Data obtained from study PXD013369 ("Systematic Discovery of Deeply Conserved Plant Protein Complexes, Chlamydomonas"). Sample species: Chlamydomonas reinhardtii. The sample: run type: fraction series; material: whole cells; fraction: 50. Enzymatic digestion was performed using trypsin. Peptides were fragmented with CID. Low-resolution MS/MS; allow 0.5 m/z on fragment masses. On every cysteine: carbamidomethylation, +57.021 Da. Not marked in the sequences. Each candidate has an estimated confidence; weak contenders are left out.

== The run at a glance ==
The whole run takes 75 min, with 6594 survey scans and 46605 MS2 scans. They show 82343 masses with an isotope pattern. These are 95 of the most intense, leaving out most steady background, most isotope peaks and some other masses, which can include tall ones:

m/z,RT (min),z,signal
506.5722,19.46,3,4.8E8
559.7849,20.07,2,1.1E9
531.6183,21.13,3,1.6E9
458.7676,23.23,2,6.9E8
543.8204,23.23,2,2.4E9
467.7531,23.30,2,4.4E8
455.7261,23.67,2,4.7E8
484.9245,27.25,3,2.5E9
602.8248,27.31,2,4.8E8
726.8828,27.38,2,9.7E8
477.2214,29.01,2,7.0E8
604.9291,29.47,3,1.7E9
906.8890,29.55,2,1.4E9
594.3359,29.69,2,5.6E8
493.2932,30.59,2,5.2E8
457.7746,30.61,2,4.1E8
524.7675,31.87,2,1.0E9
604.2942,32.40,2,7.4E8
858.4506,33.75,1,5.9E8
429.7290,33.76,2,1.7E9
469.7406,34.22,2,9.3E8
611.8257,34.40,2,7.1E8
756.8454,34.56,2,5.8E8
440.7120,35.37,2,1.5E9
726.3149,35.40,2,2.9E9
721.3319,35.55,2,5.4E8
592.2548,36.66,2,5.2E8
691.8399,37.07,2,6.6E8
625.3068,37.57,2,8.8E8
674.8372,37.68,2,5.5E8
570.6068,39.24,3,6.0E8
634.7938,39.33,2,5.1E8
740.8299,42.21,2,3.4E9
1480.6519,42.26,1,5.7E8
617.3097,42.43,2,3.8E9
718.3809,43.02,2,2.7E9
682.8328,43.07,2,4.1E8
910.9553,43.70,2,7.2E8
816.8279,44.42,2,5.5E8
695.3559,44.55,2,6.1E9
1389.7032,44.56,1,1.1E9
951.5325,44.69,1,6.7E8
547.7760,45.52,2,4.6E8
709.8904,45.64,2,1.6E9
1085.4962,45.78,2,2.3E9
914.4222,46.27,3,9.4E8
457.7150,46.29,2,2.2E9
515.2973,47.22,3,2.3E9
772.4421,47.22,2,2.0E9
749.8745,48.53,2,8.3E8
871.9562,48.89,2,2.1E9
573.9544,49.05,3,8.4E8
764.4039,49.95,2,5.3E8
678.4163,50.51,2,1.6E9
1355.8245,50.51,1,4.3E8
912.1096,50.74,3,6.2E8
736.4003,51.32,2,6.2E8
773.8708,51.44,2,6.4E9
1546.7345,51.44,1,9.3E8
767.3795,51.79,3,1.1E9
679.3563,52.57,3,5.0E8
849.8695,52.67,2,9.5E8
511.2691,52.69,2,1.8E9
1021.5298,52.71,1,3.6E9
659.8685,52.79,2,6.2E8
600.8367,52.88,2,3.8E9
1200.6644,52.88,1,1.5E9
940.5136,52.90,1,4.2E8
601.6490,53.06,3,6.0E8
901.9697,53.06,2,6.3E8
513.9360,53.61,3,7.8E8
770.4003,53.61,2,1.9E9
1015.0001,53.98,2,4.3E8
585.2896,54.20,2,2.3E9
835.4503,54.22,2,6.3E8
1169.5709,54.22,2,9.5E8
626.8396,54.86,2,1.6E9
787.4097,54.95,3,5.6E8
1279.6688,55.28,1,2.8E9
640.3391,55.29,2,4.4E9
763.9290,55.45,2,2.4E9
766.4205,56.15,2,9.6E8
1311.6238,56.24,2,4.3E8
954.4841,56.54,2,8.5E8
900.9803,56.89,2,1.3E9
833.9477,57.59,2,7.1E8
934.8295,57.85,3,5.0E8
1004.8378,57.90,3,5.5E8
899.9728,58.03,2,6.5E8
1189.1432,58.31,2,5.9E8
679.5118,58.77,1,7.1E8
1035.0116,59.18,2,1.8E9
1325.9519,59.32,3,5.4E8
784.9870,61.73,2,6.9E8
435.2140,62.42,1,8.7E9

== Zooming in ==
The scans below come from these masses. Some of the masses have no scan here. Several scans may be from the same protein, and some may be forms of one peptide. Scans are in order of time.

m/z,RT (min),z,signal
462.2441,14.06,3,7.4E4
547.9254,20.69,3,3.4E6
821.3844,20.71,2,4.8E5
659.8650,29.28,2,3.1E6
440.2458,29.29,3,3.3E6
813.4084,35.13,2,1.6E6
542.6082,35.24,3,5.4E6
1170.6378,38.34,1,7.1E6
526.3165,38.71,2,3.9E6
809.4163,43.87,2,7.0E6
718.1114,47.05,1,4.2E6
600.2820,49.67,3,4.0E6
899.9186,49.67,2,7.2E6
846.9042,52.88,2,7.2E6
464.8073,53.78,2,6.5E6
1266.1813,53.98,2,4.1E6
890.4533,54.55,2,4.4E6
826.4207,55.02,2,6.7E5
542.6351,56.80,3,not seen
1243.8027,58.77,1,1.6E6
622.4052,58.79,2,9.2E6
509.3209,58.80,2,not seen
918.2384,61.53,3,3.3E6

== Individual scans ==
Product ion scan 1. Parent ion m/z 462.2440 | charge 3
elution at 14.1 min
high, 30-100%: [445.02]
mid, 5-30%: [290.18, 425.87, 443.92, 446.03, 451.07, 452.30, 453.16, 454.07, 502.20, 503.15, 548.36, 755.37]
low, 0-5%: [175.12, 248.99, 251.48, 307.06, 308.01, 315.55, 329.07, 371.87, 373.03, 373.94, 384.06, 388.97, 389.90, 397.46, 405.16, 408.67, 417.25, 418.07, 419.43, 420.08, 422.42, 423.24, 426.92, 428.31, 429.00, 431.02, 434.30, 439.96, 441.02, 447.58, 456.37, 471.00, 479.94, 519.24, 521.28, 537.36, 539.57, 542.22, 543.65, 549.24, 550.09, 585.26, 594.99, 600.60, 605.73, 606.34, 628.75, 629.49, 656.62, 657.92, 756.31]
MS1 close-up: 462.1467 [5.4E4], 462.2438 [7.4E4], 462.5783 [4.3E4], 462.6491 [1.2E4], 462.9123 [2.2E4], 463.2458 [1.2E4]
First choice: GAGLKDNVKPDDR, near certain, 99%
Ion assignments:
175.12: y(1)
290.18: y(2)
405.16: y(3)
422.42: y(7) 2+
479.94: y(8) 2+
502.20: y(4)
503.15: y(4) M+1
548.36: b(11) 2+
755.37: b(8)
756.31: b(8) M+1

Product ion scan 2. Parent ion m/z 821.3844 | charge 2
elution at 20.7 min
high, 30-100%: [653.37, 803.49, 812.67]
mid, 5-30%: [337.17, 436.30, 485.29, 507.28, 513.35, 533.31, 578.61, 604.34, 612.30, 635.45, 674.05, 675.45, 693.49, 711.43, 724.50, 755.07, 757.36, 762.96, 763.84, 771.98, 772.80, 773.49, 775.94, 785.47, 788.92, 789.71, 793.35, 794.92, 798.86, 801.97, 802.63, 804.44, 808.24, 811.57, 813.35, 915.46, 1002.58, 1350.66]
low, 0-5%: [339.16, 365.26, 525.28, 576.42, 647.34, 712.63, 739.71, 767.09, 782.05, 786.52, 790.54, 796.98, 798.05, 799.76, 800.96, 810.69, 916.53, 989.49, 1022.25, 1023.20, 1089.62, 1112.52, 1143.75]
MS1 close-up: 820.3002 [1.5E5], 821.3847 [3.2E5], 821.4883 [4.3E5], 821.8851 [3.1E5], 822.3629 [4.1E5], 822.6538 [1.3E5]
First choice: QYSSSSSGFVVSHGGR, near certain, 99%
Ion assignments:
513.35: y(5)
525.28: a(5)
612.30: y(6)
693.49: y(7)-H2O
711.43: y(7)
757.36: y(15) 2+
812.67: prec-H2O 2+
813.35: prec-NH3 2+
915.46: y(9)
916.53: y(9) M+1
1089.62: y(11)
1112.52: b(11)-NH3
1350.66: y(14)

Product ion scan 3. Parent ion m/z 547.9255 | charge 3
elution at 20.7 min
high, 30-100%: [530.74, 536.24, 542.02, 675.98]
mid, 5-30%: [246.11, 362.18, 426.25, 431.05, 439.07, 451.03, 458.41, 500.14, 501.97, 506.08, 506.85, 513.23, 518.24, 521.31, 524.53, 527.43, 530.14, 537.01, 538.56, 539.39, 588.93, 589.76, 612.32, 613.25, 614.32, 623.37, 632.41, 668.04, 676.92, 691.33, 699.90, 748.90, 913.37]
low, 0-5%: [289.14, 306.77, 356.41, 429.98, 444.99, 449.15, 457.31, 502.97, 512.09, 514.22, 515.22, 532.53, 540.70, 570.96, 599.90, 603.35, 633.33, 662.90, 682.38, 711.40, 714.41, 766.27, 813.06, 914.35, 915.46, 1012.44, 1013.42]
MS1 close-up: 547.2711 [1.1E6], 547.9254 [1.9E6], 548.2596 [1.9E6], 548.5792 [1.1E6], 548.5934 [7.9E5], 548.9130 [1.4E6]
Same neutral mass as scan 2, in a different charge state and at about the same time. Recurring here: scan 2's y(5), y(6) and y(7).
First choice: QYSSSSSGFVVSHGGR, near certain, 99%
Ion assignments:
289.14: y(3)
362.18: b(3)-NH3
426.25: y(4)
429.98: y(8) 2+
451.03: y(14) 3+
458.41: y(9) 2+
501.97: y(10) 2+
513.23: y(5)
514.22: y(5) M+1
536.24: b(5)-NH3 or y(11)-H2O 2+
542.02: prec-H2O 3+
588.93: y(12) 2+
612.32: y(6)
613.25: y(6) M+1
632.41: y(13) 2+
675.98: y(14) 2+
711.40: y(7)
913.37: b(9)-H2O
914.35: b(9)-H2O M+1

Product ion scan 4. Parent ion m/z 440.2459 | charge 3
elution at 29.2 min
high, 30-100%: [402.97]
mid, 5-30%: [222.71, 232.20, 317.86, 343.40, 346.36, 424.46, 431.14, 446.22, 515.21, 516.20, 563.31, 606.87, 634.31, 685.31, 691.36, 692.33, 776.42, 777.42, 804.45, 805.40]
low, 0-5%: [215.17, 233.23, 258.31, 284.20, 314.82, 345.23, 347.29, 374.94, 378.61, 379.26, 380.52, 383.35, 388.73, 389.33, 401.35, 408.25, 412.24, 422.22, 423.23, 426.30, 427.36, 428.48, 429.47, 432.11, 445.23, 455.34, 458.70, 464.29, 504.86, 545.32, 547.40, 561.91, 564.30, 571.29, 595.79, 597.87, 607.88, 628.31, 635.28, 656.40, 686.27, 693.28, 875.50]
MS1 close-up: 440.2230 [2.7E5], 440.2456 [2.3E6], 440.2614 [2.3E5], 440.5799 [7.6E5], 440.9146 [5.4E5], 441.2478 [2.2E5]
First choice: HVGVAVAGLAPDGR, near certain, 99%
Ion assignments:
232.20: y(2)
346.36: b(8) 2+
402.97: b(9) 2+
446.22: b(5)-H2O
515.21: y(5)
516.20: y(5) M+1
563.31: b(6)
564.30: b(6) M+1
628.31: y(6)
634.31: b(7)
635.28: b(7) M+1
685.31: y(7)
686.27: y(7) M+1
691.36: b(8)
692.33: b(8) M+1
776.42: a(9)
804.45: b(9)
805.40: b(9) M+1
875.50: b(10)

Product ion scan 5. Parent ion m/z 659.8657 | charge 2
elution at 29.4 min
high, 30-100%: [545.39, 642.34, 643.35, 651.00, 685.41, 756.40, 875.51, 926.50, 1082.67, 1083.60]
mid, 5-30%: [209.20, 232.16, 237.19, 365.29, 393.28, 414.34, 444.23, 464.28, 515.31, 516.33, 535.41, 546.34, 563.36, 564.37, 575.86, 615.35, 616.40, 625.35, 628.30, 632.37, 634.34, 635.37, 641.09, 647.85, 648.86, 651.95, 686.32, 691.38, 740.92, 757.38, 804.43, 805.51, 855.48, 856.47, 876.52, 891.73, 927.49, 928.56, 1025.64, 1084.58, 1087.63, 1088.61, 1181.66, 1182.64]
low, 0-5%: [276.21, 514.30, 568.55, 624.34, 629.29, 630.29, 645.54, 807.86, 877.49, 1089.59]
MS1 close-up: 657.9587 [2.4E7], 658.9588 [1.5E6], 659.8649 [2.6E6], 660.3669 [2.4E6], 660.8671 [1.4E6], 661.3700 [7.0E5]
The same neutral mass as scan 4, at another charge and at about the same time. Recurring here: that scan's b(7), b(8), b(9), b(10), y(2), y(5), y(6) and y(7).
First choice: HVGVAVAGLAPDGR, near certain, 99%
Ion assignments:
209.20: a(2)
232.16: y(2)
237.19: b(2)
276.21: b(3)-H2O
365.29: a(4)
393.28: b(4)
444.23: y(4)
464.28: b(5)
515.31: y(5)
516.33: y(5) M+1
535.41: a(6)
545.39: b(6)-H2O
563.36: b(6)
564.37: b(6) M+1
628.30: y(6)
629.29: y(6) M+1
634.34: b(7)
635.37: b(7) M+1
651.00: prec-H2O 2+
685.41: y(7)
686.32: y(7) M+1
691.38: b(8)
756.40: y(8)
757.38: y(8) M+1
804.43: b(9)
805.51: b(9) M+1
855.48: y(9)
856.47: y(9) M+1
875.51: b(10)
876.52: b(10) M+1
926.50: y(10)
927.49: y(10) M+1
1025.64: y(11)
1082.67: y(12)
1083.60: y(12) M+1
1087.63: b(12)
1088.61: b(12) M+1
1181.66: y(13)
1182.64: y(13) M+1

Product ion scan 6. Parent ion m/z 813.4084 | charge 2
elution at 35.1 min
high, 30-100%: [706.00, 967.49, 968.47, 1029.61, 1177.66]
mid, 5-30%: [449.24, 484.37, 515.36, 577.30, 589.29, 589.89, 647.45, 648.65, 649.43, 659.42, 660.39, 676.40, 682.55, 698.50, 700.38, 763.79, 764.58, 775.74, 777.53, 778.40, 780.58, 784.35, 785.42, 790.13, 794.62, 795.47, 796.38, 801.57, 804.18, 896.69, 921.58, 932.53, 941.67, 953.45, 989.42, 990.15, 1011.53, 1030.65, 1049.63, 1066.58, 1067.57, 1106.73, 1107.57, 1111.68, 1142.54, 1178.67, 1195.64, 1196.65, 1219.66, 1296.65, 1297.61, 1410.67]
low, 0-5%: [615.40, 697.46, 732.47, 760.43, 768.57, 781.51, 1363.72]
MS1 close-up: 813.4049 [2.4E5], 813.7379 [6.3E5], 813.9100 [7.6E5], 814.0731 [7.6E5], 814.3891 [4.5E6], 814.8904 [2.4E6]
First choice: VYGEPIPGHVLCER, very likely, 90%
Ion assignments:
449.24: b(4)
484.37: y(8) 2+
577.30: y(4)
589.29: y(10) 2+
659.42: b(6)
660.39: b(6) M+1
676.40: y(5)
682.55: y(12) 2+
763.79: y(13) 2+
795.47: b(8)-H2O or y(6)-H2O
932.53: b(9)-H2O
967.49: y(8)
968.47: y(8) M+1
1049.63: b(10)
1177.66: y(10)
1178.67: y(10) M+1
1363.72: y(12)

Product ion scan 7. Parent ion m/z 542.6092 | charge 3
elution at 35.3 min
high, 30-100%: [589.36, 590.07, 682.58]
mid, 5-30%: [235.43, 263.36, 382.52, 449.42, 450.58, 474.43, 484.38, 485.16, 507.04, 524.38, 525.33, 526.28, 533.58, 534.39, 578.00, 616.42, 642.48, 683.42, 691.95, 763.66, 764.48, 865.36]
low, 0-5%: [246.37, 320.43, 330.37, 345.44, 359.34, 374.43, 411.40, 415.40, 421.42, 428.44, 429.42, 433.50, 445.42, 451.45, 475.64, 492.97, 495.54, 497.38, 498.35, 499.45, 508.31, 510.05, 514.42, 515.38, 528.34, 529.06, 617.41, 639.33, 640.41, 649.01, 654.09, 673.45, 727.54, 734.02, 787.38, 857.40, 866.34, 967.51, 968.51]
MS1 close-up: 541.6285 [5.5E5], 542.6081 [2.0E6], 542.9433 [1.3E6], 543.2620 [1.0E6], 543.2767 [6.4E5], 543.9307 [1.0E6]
Same neutral mass as scan 6, at another charge and at about the same time. Recurring here: that scan's y(8), y(8) 2+, y(10) 2+, y(12) 2+ and y(13) 2+.
First choice: VYGEPIPGHVLCER, near certain, 98%
Ion assignments:
263.36: b(2)
449.42: b(4) or y(12)-H2O 3+
484.38: y(8) 2+
525.33: b(10) 2+
528.34: b(5)-H2O
589.36: y(10) 2+
654.09: y(11) 2+
682.58: y(12) 2+
763.66: y(13) 2+
967.51: y(8)
968.51: y(8) M+1

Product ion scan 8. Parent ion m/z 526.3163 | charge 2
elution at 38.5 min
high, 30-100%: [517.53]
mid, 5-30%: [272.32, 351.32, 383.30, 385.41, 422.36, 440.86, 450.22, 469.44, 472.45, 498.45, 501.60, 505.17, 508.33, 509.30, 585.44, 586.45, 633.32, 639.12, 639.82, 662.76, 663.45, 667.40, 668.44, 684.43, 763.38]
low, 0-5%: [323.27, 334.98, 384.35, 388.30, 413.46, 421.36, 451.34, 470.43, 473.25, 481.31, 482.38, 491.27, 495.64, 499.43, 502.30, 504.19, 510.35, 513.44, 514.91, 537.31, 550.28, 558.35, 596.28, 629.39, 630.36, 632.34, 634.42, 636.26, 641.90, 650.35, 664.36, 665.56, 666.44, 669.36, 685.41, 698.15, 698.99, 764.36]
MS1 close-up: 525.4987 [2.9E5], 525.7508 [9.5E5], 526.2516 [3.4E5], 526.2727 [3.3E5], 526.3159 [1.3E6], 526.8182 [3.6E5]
First choice: QPAAVSLLPR, near certain, 99%
Ion assignments:
272.32: y(2)
351.32: b(4)-NH3
385.41: y(3)
450.22: b(5)-NH3
451.34: b(5)-NH3 M+1
498.45: y(4)
499.43: y(4) M+1
517.53: prec-H2O 2+
585.44: y(5)
586.45: y(5) M+1
684.43: y(6)
685.41: y(6) M+1

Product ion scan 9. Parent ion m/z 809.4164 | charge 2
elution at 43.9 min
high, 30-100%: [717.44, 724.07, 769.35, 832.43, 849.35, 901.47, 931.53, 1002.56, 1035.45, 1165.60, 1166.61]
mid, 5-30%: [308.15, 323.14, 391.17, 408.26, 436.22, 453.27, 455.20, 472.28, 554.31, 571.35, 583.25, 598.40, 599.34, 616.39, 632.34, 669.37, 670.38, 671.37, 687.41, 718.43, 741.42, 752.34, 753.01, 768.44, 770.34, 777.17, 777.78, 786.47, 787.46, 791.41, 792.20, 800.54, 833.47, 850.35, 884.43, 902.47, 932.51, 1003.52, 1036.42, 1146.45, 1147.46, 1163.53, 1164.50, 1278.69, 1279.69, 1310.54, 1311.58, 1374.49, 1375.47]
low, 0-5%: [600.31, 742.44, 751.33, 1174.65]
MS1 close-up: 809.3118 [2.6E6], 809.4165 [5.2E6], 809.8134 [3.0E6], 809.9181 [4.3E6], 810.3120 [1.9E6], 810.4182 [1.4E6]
First choice: NGPALYAVDPSGTSLR, near certain, 99%
Ion assignments:
323.14: b(4)-NH3
436.22: b(5)-NH3
453.27: b(5)
583.25: y(11) 2+
598.40: b(6)-H2O
599.34: b(6)-NH3
600.31: b(6)-NH3 M+1
616.39: b(6)
669.37: b(7)-H2O
670.38: b(7)-NH3
671.37: b(7)-NH3 M+1
687.41: b(7)
717.44: y(7)
718.43: y(7) M+1
724.07: y(14) 2+
752.34: y(15) 2+
768.44: b(8)-H2O
786.47: b(8)
787.46: b(8) M+1
800.54: prec-H2O 2+
832.43: y(8)
833.47: y(8) M+1
884.43: b(9)-NH3
901.47: b(9)
902.47: b(9) M+1
931.53: y(9)
932.51: y(9) M+1
1002.56: y(10)
1003.52: y(10) M+1
1165.60: y(11)
1166.61: y(11) M+1
1278.69: y(12)
1279.69: y(12) M+1

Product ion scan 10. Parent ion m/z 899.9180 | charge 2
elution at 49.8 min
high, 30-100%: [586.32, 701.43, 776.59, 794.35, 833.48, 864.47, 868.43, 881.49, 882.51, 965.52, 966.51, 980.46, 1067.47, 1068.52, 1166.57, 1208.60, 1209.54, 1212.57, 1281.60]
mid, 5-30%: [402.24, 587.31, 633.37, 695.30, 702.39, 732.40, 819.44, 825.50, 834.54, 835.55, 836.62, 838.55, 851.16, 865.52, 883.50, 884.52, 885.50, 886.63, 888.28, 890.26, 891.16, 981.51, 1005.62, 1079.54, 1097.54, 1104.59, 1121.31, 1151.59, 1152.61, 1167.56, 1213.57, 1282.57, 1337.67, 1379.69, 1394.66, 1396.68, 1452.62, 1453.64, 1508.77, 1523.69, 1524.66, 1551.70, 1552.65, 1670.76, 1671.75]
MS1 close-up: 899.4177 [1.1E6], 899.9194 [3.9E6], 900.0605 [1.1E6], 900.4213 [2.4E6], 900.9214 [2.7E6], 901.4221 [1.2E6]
First choice: KFELDVSWVCDESGK, near certain, 99%
Ion assignments:
402.24: y(4)-H2O
633.37: b(5)
695.30: y(6)
732.40: b(6)
794.35: y(7)
819.44: b(7)
891.16: prec-H2O 2+
980.46: y(8)
981.51: y(8) M+1
1005.62: b(8)
1067.47: y(9)
1068.52: y(9) M+1
1104.59: b(9)
1166.57: y(10)
1167.56: y(10) M+1
1281.60: y(11)
1282.57: y(11) M+1
1379.69: b(11)
1394.66: y(12)
1508.77: b(12)
1523.69: y(13)
1524.66: y(13) M+1
1670.76: y(14)
1671.75: y(14) M+1

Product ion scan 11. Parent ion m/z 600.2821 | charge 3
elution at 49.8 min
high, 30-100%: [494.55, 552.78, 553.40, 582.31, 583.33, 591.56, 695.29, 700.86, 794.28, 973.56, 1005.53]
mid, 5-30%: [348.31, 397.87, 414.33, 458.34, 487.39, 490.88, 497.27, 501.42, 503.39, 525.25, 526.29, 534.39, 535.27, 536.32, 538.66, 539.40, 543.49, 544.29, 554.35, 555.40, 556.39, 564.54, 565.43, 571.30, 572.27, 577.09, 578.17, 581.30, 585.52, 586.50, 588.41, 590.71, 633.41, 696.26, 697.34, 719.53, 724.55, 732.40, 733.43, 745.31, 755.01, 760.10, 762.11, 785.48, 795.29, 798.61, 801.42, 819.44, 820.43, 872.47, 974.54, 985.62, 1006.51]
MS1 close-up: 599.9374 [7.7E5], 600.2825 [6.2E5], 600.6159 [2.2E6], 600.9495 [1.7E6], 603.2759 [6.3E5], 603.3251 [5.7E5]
Same neutral mass as scan 10, in a different charge state and at about the same time. The peaks in common include scan 10's b(6), b(7), b(8), y(6) and y(7).
First choice: KFELDVSWVCDESGK, near certain, 99%
Ion assignments:
348.31: y(6) 2+
397.87: y(7) 2+
490.88: y(8) 2+
503.39: b(8) 2+
534.39: y(9) 2+
535.27: y(5)
536.32: y(5) M+1
552.78: b(9) 2+
695.29: y(6)
696.26: y(6) M+1
732.40: b(6)
733.43: b(6) M+1
755.01: b(12) 2+
794.28: y(7)
795.29: y(7) M+1
798.61: b(13) 2+
801.42: b(7)-H2O
819.44: b(7)
820.43: b(7) M+1
1005.53: b(8)
1006.51: b(8) M+1

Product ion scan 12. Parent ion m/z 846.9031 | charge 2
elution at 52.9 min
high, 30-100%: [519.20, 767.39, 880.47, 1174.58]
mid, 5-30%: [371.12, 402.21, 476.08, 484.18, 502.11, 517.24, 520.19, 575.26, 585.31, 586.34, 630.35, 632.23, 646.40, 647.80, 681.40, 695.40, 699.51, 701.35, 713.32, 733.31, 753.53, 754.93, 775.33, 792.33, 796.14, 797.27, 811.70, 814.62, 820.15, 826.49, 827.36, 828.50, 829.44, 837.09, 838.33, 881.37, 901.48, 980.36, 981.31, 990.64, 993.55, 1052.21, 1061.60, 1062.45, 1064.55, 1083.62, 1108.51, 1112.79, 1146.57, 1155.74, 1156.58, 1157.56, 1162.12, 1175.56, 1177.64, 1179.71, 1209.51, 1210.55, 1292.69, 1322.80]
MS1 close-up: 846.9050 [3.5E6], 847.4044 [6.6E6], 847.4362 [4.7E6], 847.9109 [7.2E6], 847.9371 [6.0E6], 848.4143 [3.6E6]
First choice: ALWITQMGCLPCSR, near certain, 99%
Ion assignments:
371.12: b(3)
484.18: b(4)
502.11: y(4)-NH3
519.20: y(4)
520.19: y(4) M+1
585.31: b(5)
632.23: y(5)
695.40: b(6)-H2O
713.32: b(6)
754.93: y(12) 2+
775.33: y(6)-NH3
792.33: y(6)
826.49: b(7)-H2O
901.48: b(8)
980.36: y(8)
981.31: y(8) M+1
1061.60: b(9)
1062.45: b(9) M+1
1108.51: y(9)
1146.57: a(10)
1156.58: b(10)-H2O
1174.58: b(10)
1175.56: b(10) M+1
1209.51: y(10)
1210.55: y(10) M+1

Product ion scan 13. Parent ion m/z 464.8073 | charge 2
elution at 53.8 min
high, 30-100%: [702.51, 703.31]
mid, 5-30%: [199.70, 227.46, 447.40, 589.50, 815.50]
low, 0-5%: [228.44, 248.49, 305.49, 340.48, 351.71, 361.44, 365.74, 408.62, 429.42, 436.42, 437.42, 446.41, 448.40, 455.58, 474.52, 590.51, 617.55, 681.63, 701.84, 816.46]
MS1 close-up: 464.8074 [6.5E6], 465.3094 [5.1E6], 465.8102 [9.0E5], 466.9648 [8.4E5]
First choice: LLLDLLTK, near certain, 99%
Ion assignments:
227.46: b(2)
340.48: b(3)
361.44: y(3)
437.42: b(4)-H2O
589.50: y(5)
590.51: y(5) M+1
681.63: b(6)
702.51: y(6)
815.50: y(7)
816.46: y(7) M+1

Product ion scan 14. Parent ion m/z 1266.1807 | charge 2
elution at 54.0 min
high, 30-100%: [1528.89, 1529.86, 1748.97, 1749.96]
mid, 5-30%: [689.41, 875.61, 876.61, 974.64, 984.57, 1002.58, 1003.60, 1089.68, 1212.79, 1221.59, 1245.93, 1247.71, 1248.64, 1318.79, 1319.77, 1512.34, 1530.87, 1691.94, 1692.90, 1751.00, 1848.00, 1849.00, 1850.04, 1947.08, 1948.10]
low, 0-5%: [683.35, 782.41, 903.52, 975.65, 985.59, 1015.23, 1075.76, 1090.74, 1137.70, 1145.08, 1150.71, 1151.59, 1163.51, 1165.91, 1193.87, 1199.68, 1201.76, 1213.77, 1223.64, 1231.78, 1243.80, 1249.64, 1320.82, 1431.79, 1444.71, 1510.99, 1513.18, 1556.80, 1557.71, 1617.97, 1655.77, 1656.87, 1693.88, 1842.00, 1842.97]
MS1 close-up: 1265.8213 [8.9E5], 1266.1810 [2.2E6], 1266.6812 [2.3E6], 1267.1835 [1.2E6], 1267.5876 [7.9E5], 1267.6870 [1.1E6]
First choice: LQDGVAVVGYPIGGDTISVTAGVVSR isolated at M+1, very likely, 90%
Ion assignments:
683.35: b(7)
689.41: y(7)
782.41: b(8)
875.61: y(9)
876.61: y(9) M+1
974.64: a(10)
984.57: b(10)-H2O
1002.58: b(10)
1003.60: b(10) M+1
1089.68: y(11)
1090.74: y(11) M+1
1212.79: b(12)
1213.77: b(12) M+1
1243.80: y(13)-H2O
1318.79: y(14)
1319.77: y(14) M+1
1431.79: y(15)
1510.99: y(16)-H2O
1528.89: y(16)
1529.86: y(16) M+1
1655.77: b(17)
1656.87: b(17) M+1
1691.94: y(17)
1692.90: y(17) M+1
1748.97: y(18)
1749.96: y(18) M+1
1842.00: b(19)
1842.97: b(19) M+1
1848.00: y(19)
1849.00: y(19) M+1
1947.08: y(20)
1948.10: y(20) M+1

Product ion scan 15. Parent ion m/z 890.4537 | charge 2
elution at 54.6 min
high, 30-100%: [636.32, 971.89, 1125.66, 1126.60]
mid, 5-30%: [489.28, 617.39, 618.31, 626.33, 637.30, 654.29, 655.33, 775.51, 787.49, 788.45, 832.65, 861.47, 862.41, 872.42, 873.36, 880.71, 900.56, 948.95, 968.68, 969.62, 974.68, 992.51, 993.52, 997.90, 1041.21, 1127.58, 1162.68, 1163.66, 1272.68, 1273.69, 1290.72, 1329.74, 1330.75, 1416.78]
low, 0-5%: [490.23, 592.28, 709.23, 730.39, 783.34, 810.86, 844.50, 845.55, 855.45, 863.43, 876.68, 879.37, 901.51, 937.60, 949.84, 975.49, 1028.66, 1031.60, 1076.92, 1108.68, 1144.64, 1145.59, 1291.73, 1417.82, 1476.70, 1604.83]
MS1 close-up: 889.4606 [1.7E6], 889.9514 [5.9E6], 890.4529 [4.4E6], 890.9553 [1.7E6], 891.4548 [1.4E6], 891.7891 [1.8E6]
First choice: TGGFSGFPQLGIQWQR isolated at M+1, near certain, 99%
Ion assignments:
489.28: y(3) or b(6)-H2O
617.39: y(4)
626.33: a(7)
636.32: b(7)-H2O
637.30: b(7)-H2O M+1
654.29: b(7)
655.33: b(7) M+1
730.39: y(5)
787.49: y(6)
788.45: y(6) M+1
861.47: b(9)-H2O
862.41: b(9)-NH3
863.43: b(9)-NH3 M+1
879.37: b(9)
900.56: y(7)
901.51: y(7) M+1
992.51: b(10)
993.52: b(10) M+1
1028.66: y(8)
1031.60: b(11)-H2O
1108.68: y(9)-NH3
1125.66: y(9)
1126.60: y(9) M+1
1144.64: b(12)-H2O
1162.68: b(12)
1163.66: b(12) M+1
1290.72: b(13)
1291.73: b(13) M+1
1329.74: y(11)
1330.75: y(11) M+1
1416.78: y(12)
1417.82: y(12) M+1
1476.70: b(14)
1604.83: b(15)

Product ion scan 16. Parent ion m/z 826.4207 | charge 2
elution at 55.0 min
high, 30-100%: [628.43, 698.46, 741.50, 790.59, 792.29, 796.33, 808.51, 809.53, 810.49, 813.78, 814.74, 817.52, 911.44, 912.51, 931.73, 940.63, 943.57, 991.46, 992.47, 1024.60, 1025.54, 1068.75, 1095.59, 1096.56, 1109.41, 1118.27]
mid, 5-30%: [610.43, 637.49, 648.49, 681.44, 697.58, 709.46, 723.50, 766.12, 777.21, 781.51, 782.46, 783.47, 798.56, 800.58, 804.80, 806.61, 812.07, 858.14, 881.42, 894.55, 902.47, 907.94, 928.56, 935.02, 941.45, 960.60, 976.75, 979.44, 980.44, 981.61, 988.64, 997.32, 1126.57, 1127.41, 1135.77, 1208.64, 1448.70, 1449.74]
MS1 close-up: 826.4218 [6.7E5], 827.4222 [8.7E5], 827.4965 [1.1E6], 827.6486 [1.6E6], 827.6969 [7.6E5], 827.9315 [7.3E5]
First choice: SAVWLALSDYDNLGK, near certain, 99%
Ion assignments:
610.43: b(6)-H2O
628.43: b(6)
709.46: y(6)
723.50: b(7)-H2O
741.50: b(7)
800.58: a(8)
817.52: prec-H2O 2+
911.44: y(8)
912.51: y(8) M+1
943.57: b(9)
1024.60: y(9)
1095.59: y(10)
1096.56: y(10) M+1
1208.64: y(11)
1448.70: b(13)

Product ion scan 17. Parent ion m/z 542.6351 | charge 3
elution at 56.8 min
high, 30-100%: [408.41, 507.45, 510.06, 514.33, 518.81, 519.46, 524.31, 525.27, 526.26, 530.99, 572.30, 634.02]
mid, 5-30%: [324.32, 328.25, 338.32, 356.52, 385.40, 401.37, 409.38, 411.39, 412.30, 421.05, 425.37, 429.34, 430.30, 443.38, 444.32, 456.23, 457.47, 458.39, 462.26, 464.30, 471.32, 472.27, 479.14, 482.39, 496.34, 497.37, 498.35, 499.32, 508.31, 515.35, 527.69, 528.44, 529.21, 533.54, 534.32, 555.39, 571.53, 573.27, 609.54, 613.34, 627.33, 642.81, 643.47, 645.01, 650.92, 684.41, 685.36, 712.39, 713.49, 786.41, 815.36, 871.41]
First choice: ELVSAAVVATLYAYR, near certain, 99%
Ion assignments:
324.32: b(3)-H2O
338.32: y(2)
385.40: b(8) 2+
429.34: b(4) or y(7) 2+
471.32: b(10) 2+
479.14: y(8) 2+
482.39: b(5)-H2O
571.53: b(6)
572.30: y(4)
573.27: y(4) M+1
609.54: b(12) 2+
645.01: b(13) 2+
685.36: y(5)
786.41: y(6)

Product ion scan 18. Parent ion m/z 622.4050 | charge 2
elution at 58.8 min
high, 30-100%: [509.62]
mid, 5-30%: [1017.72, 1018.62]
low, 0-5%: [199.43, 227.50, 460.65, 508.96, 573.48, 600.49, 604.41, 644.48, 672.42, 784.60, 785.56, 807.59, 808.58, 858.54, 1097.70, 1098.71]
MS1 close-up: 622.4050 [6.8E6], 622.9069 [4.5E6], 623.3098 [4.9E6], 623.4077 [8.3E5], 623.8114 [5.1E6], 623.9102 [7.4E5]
First choice: LLPLYALSLLK, near certain, 99%
Ion assignments:
509.62: y(9) 2+
600.49: b(5)
784.60: b(7)
785.56: b(7) M+1
807.59: y(7)
808.58: y(7) M+1
1017.72: y(9)
1018.62: y(9) M+1
1097.70: b(10)
1098.71: b(10) M+1

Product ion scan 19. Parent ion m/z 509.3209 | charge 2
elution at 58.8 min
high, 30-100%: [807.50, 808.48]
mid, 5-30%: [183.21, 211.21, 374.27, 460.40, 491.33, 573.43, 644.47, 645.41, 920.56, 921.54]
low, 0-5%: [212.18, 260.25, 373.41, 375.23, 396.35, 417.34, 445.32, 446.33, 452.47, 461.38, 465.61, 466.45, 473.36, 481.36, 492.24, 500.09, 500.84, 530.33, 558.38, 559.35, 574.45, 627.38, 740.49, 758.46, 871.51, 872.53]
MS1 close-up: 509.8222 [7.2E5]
Relative to scan 18, the neutral mass is about 226.17 Da lighter. Shared peaks include that scan's y(7). Shifted by that mass: scan 18's b(5) to 374.27 (b(3) here), b(7) to 558.38 (b(5) here), b(10) to 871.51 (b(8) here).
First choice: PLYALSLLK, near certain, 99%
Ion assignments:
183.21: a(2)
211.21: b(2)
260.25: y(2)
374.27: b(3)
375.23: b(3) M+1
417.34: a(4)
445.32: b(4)
446.33: b(4) M+1
460.40: y(4)
461.38: y(4) M+1
558.38: b(5)
559.35: b(5) M+1
573.43: y(5)
574.45: y(5) M+1
644.47: y(6)
645.41: b(6)
740.49: b(7)-H2O
758.46: b(7)
807.50: y(7)
808.48: y(7) M+1
871.51: b(8)
872.53: b(8) M+1
920.56: y(8)
921.54: y(8) M+1

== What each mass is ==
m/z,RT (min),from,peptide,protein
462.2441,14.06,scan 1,GAGLKDNVKPDDR,COP-II coat subunit (A0A2K3E722)
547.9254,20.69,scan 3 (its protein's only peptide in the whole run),QYSSSSSGFVVSHGGR,Fibronectin type III-like domain-containing protein (A0A2K3DZN1) (rests on one peptide)
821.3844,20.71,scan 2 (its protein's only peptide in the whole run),QYSSSSSGFVVSHGGR,Fibronectin type III-like domain-containing protein (A0A2K3DZN1) (rests on one peptide)
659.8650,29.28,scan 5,HVGVAVAGLAPDGR,Proteasome subunit alpha type-3 (A8HP17)
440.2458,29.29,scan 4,HVGVAVAGLAPDGR,Proteasome subunit alpha type-3 (A8HP17)
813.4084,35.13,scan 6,VYGEPIPGHVLCER,Proteasome subunit alpha type-3 (A8HP17)
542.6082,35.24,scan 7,VYGEPIPGHVLCER,Proteasome subunit alpha type-3 (A8HP17)
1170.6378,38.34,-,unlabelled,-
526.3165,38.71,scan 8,QPAAVSLLPR,COP-II coat subunit (A0A2K3E722)
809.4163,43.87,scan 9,NGPALYAVDPSGTSLR,Proteasome subunit alpha type-3 (A8HP17)
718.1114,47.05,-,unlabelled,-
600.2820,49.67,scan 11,KFELDVSWVCDESGK,Proteasome subunit alpha type-3 (A8HP17)
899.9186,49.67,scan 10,KFELDVSWVCDESGK,Proteasome subunit alpha type-3 (A8HP17)
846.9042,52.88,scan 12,ALWITQMGCLPCSR,COP-II coat subunit (A0A2K3E722)
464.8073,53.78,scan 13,LLLDLLTK,COP-II coat subunit (A0A2K3E722)
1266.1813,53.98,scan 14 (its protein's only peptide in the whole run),LQDGVAVVGYPIGGDTISVTAGVVSR isolated at M+1,Fibronectin type III-like domain-containing protein (A0A2K3DZN1) (rests on one peptide)
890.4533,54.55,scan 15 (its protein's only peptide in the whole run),TGGFSGFPQLGIQWQR isolated at M+1,Fibronectin type III-like domain-containing protein (A0A2K3DZN1) (rests on one peptide)
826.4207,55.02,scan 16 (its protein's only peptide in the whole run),SAVWLALSDYDNLGK,Coenzyme Q-binding protein COQ10 START domain-containing protein (A0A2K3E2R1) (rests on one peptide)
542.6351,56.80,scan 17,ELVSAAVVATLYAYR,COP-II coat subunit (A0A2K3E722)
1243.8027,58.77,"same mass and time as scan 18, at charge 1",LLPLYALSLLK,COP-II coat subunit (A0A2K3E722)
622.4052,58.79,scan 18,LLPLYALSLLK,COP-II coat subunit (A0A2K3E722)
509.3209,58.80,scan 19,PLYALSLLK,COP-II coat subunit (A0A2K3E722)
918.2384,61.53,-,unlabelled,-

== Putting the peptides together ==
- Scans 1, 8, 12, 13, 17, 18 and 19: 7 peptides of COP-II coat subunit (CHLRE_01g035850v5, A0A2K3E722). These scans cover residues 838-852, 872-909, 993-1002 and 1009-1016 of its 1071 residues.
- Scans 2, 3, 14 and 15: 3 peptides of Fibronectin type III-like domain-containing protein (CHLRE_03g200655v5, A0A2K3DZN1). These scans cover residues 191-206, 278-303 and 376-391 of its 1424 residues.
- Scans 4, 5, 6, 7, 9, 10 and 11: 4 peptides of Proteasome subunit alpha type-3 (CHLRE_14g619550v5, A8HP17). These scans cover residues 73-86, 102-115, 144-159 and 207-221 of its 249 residues.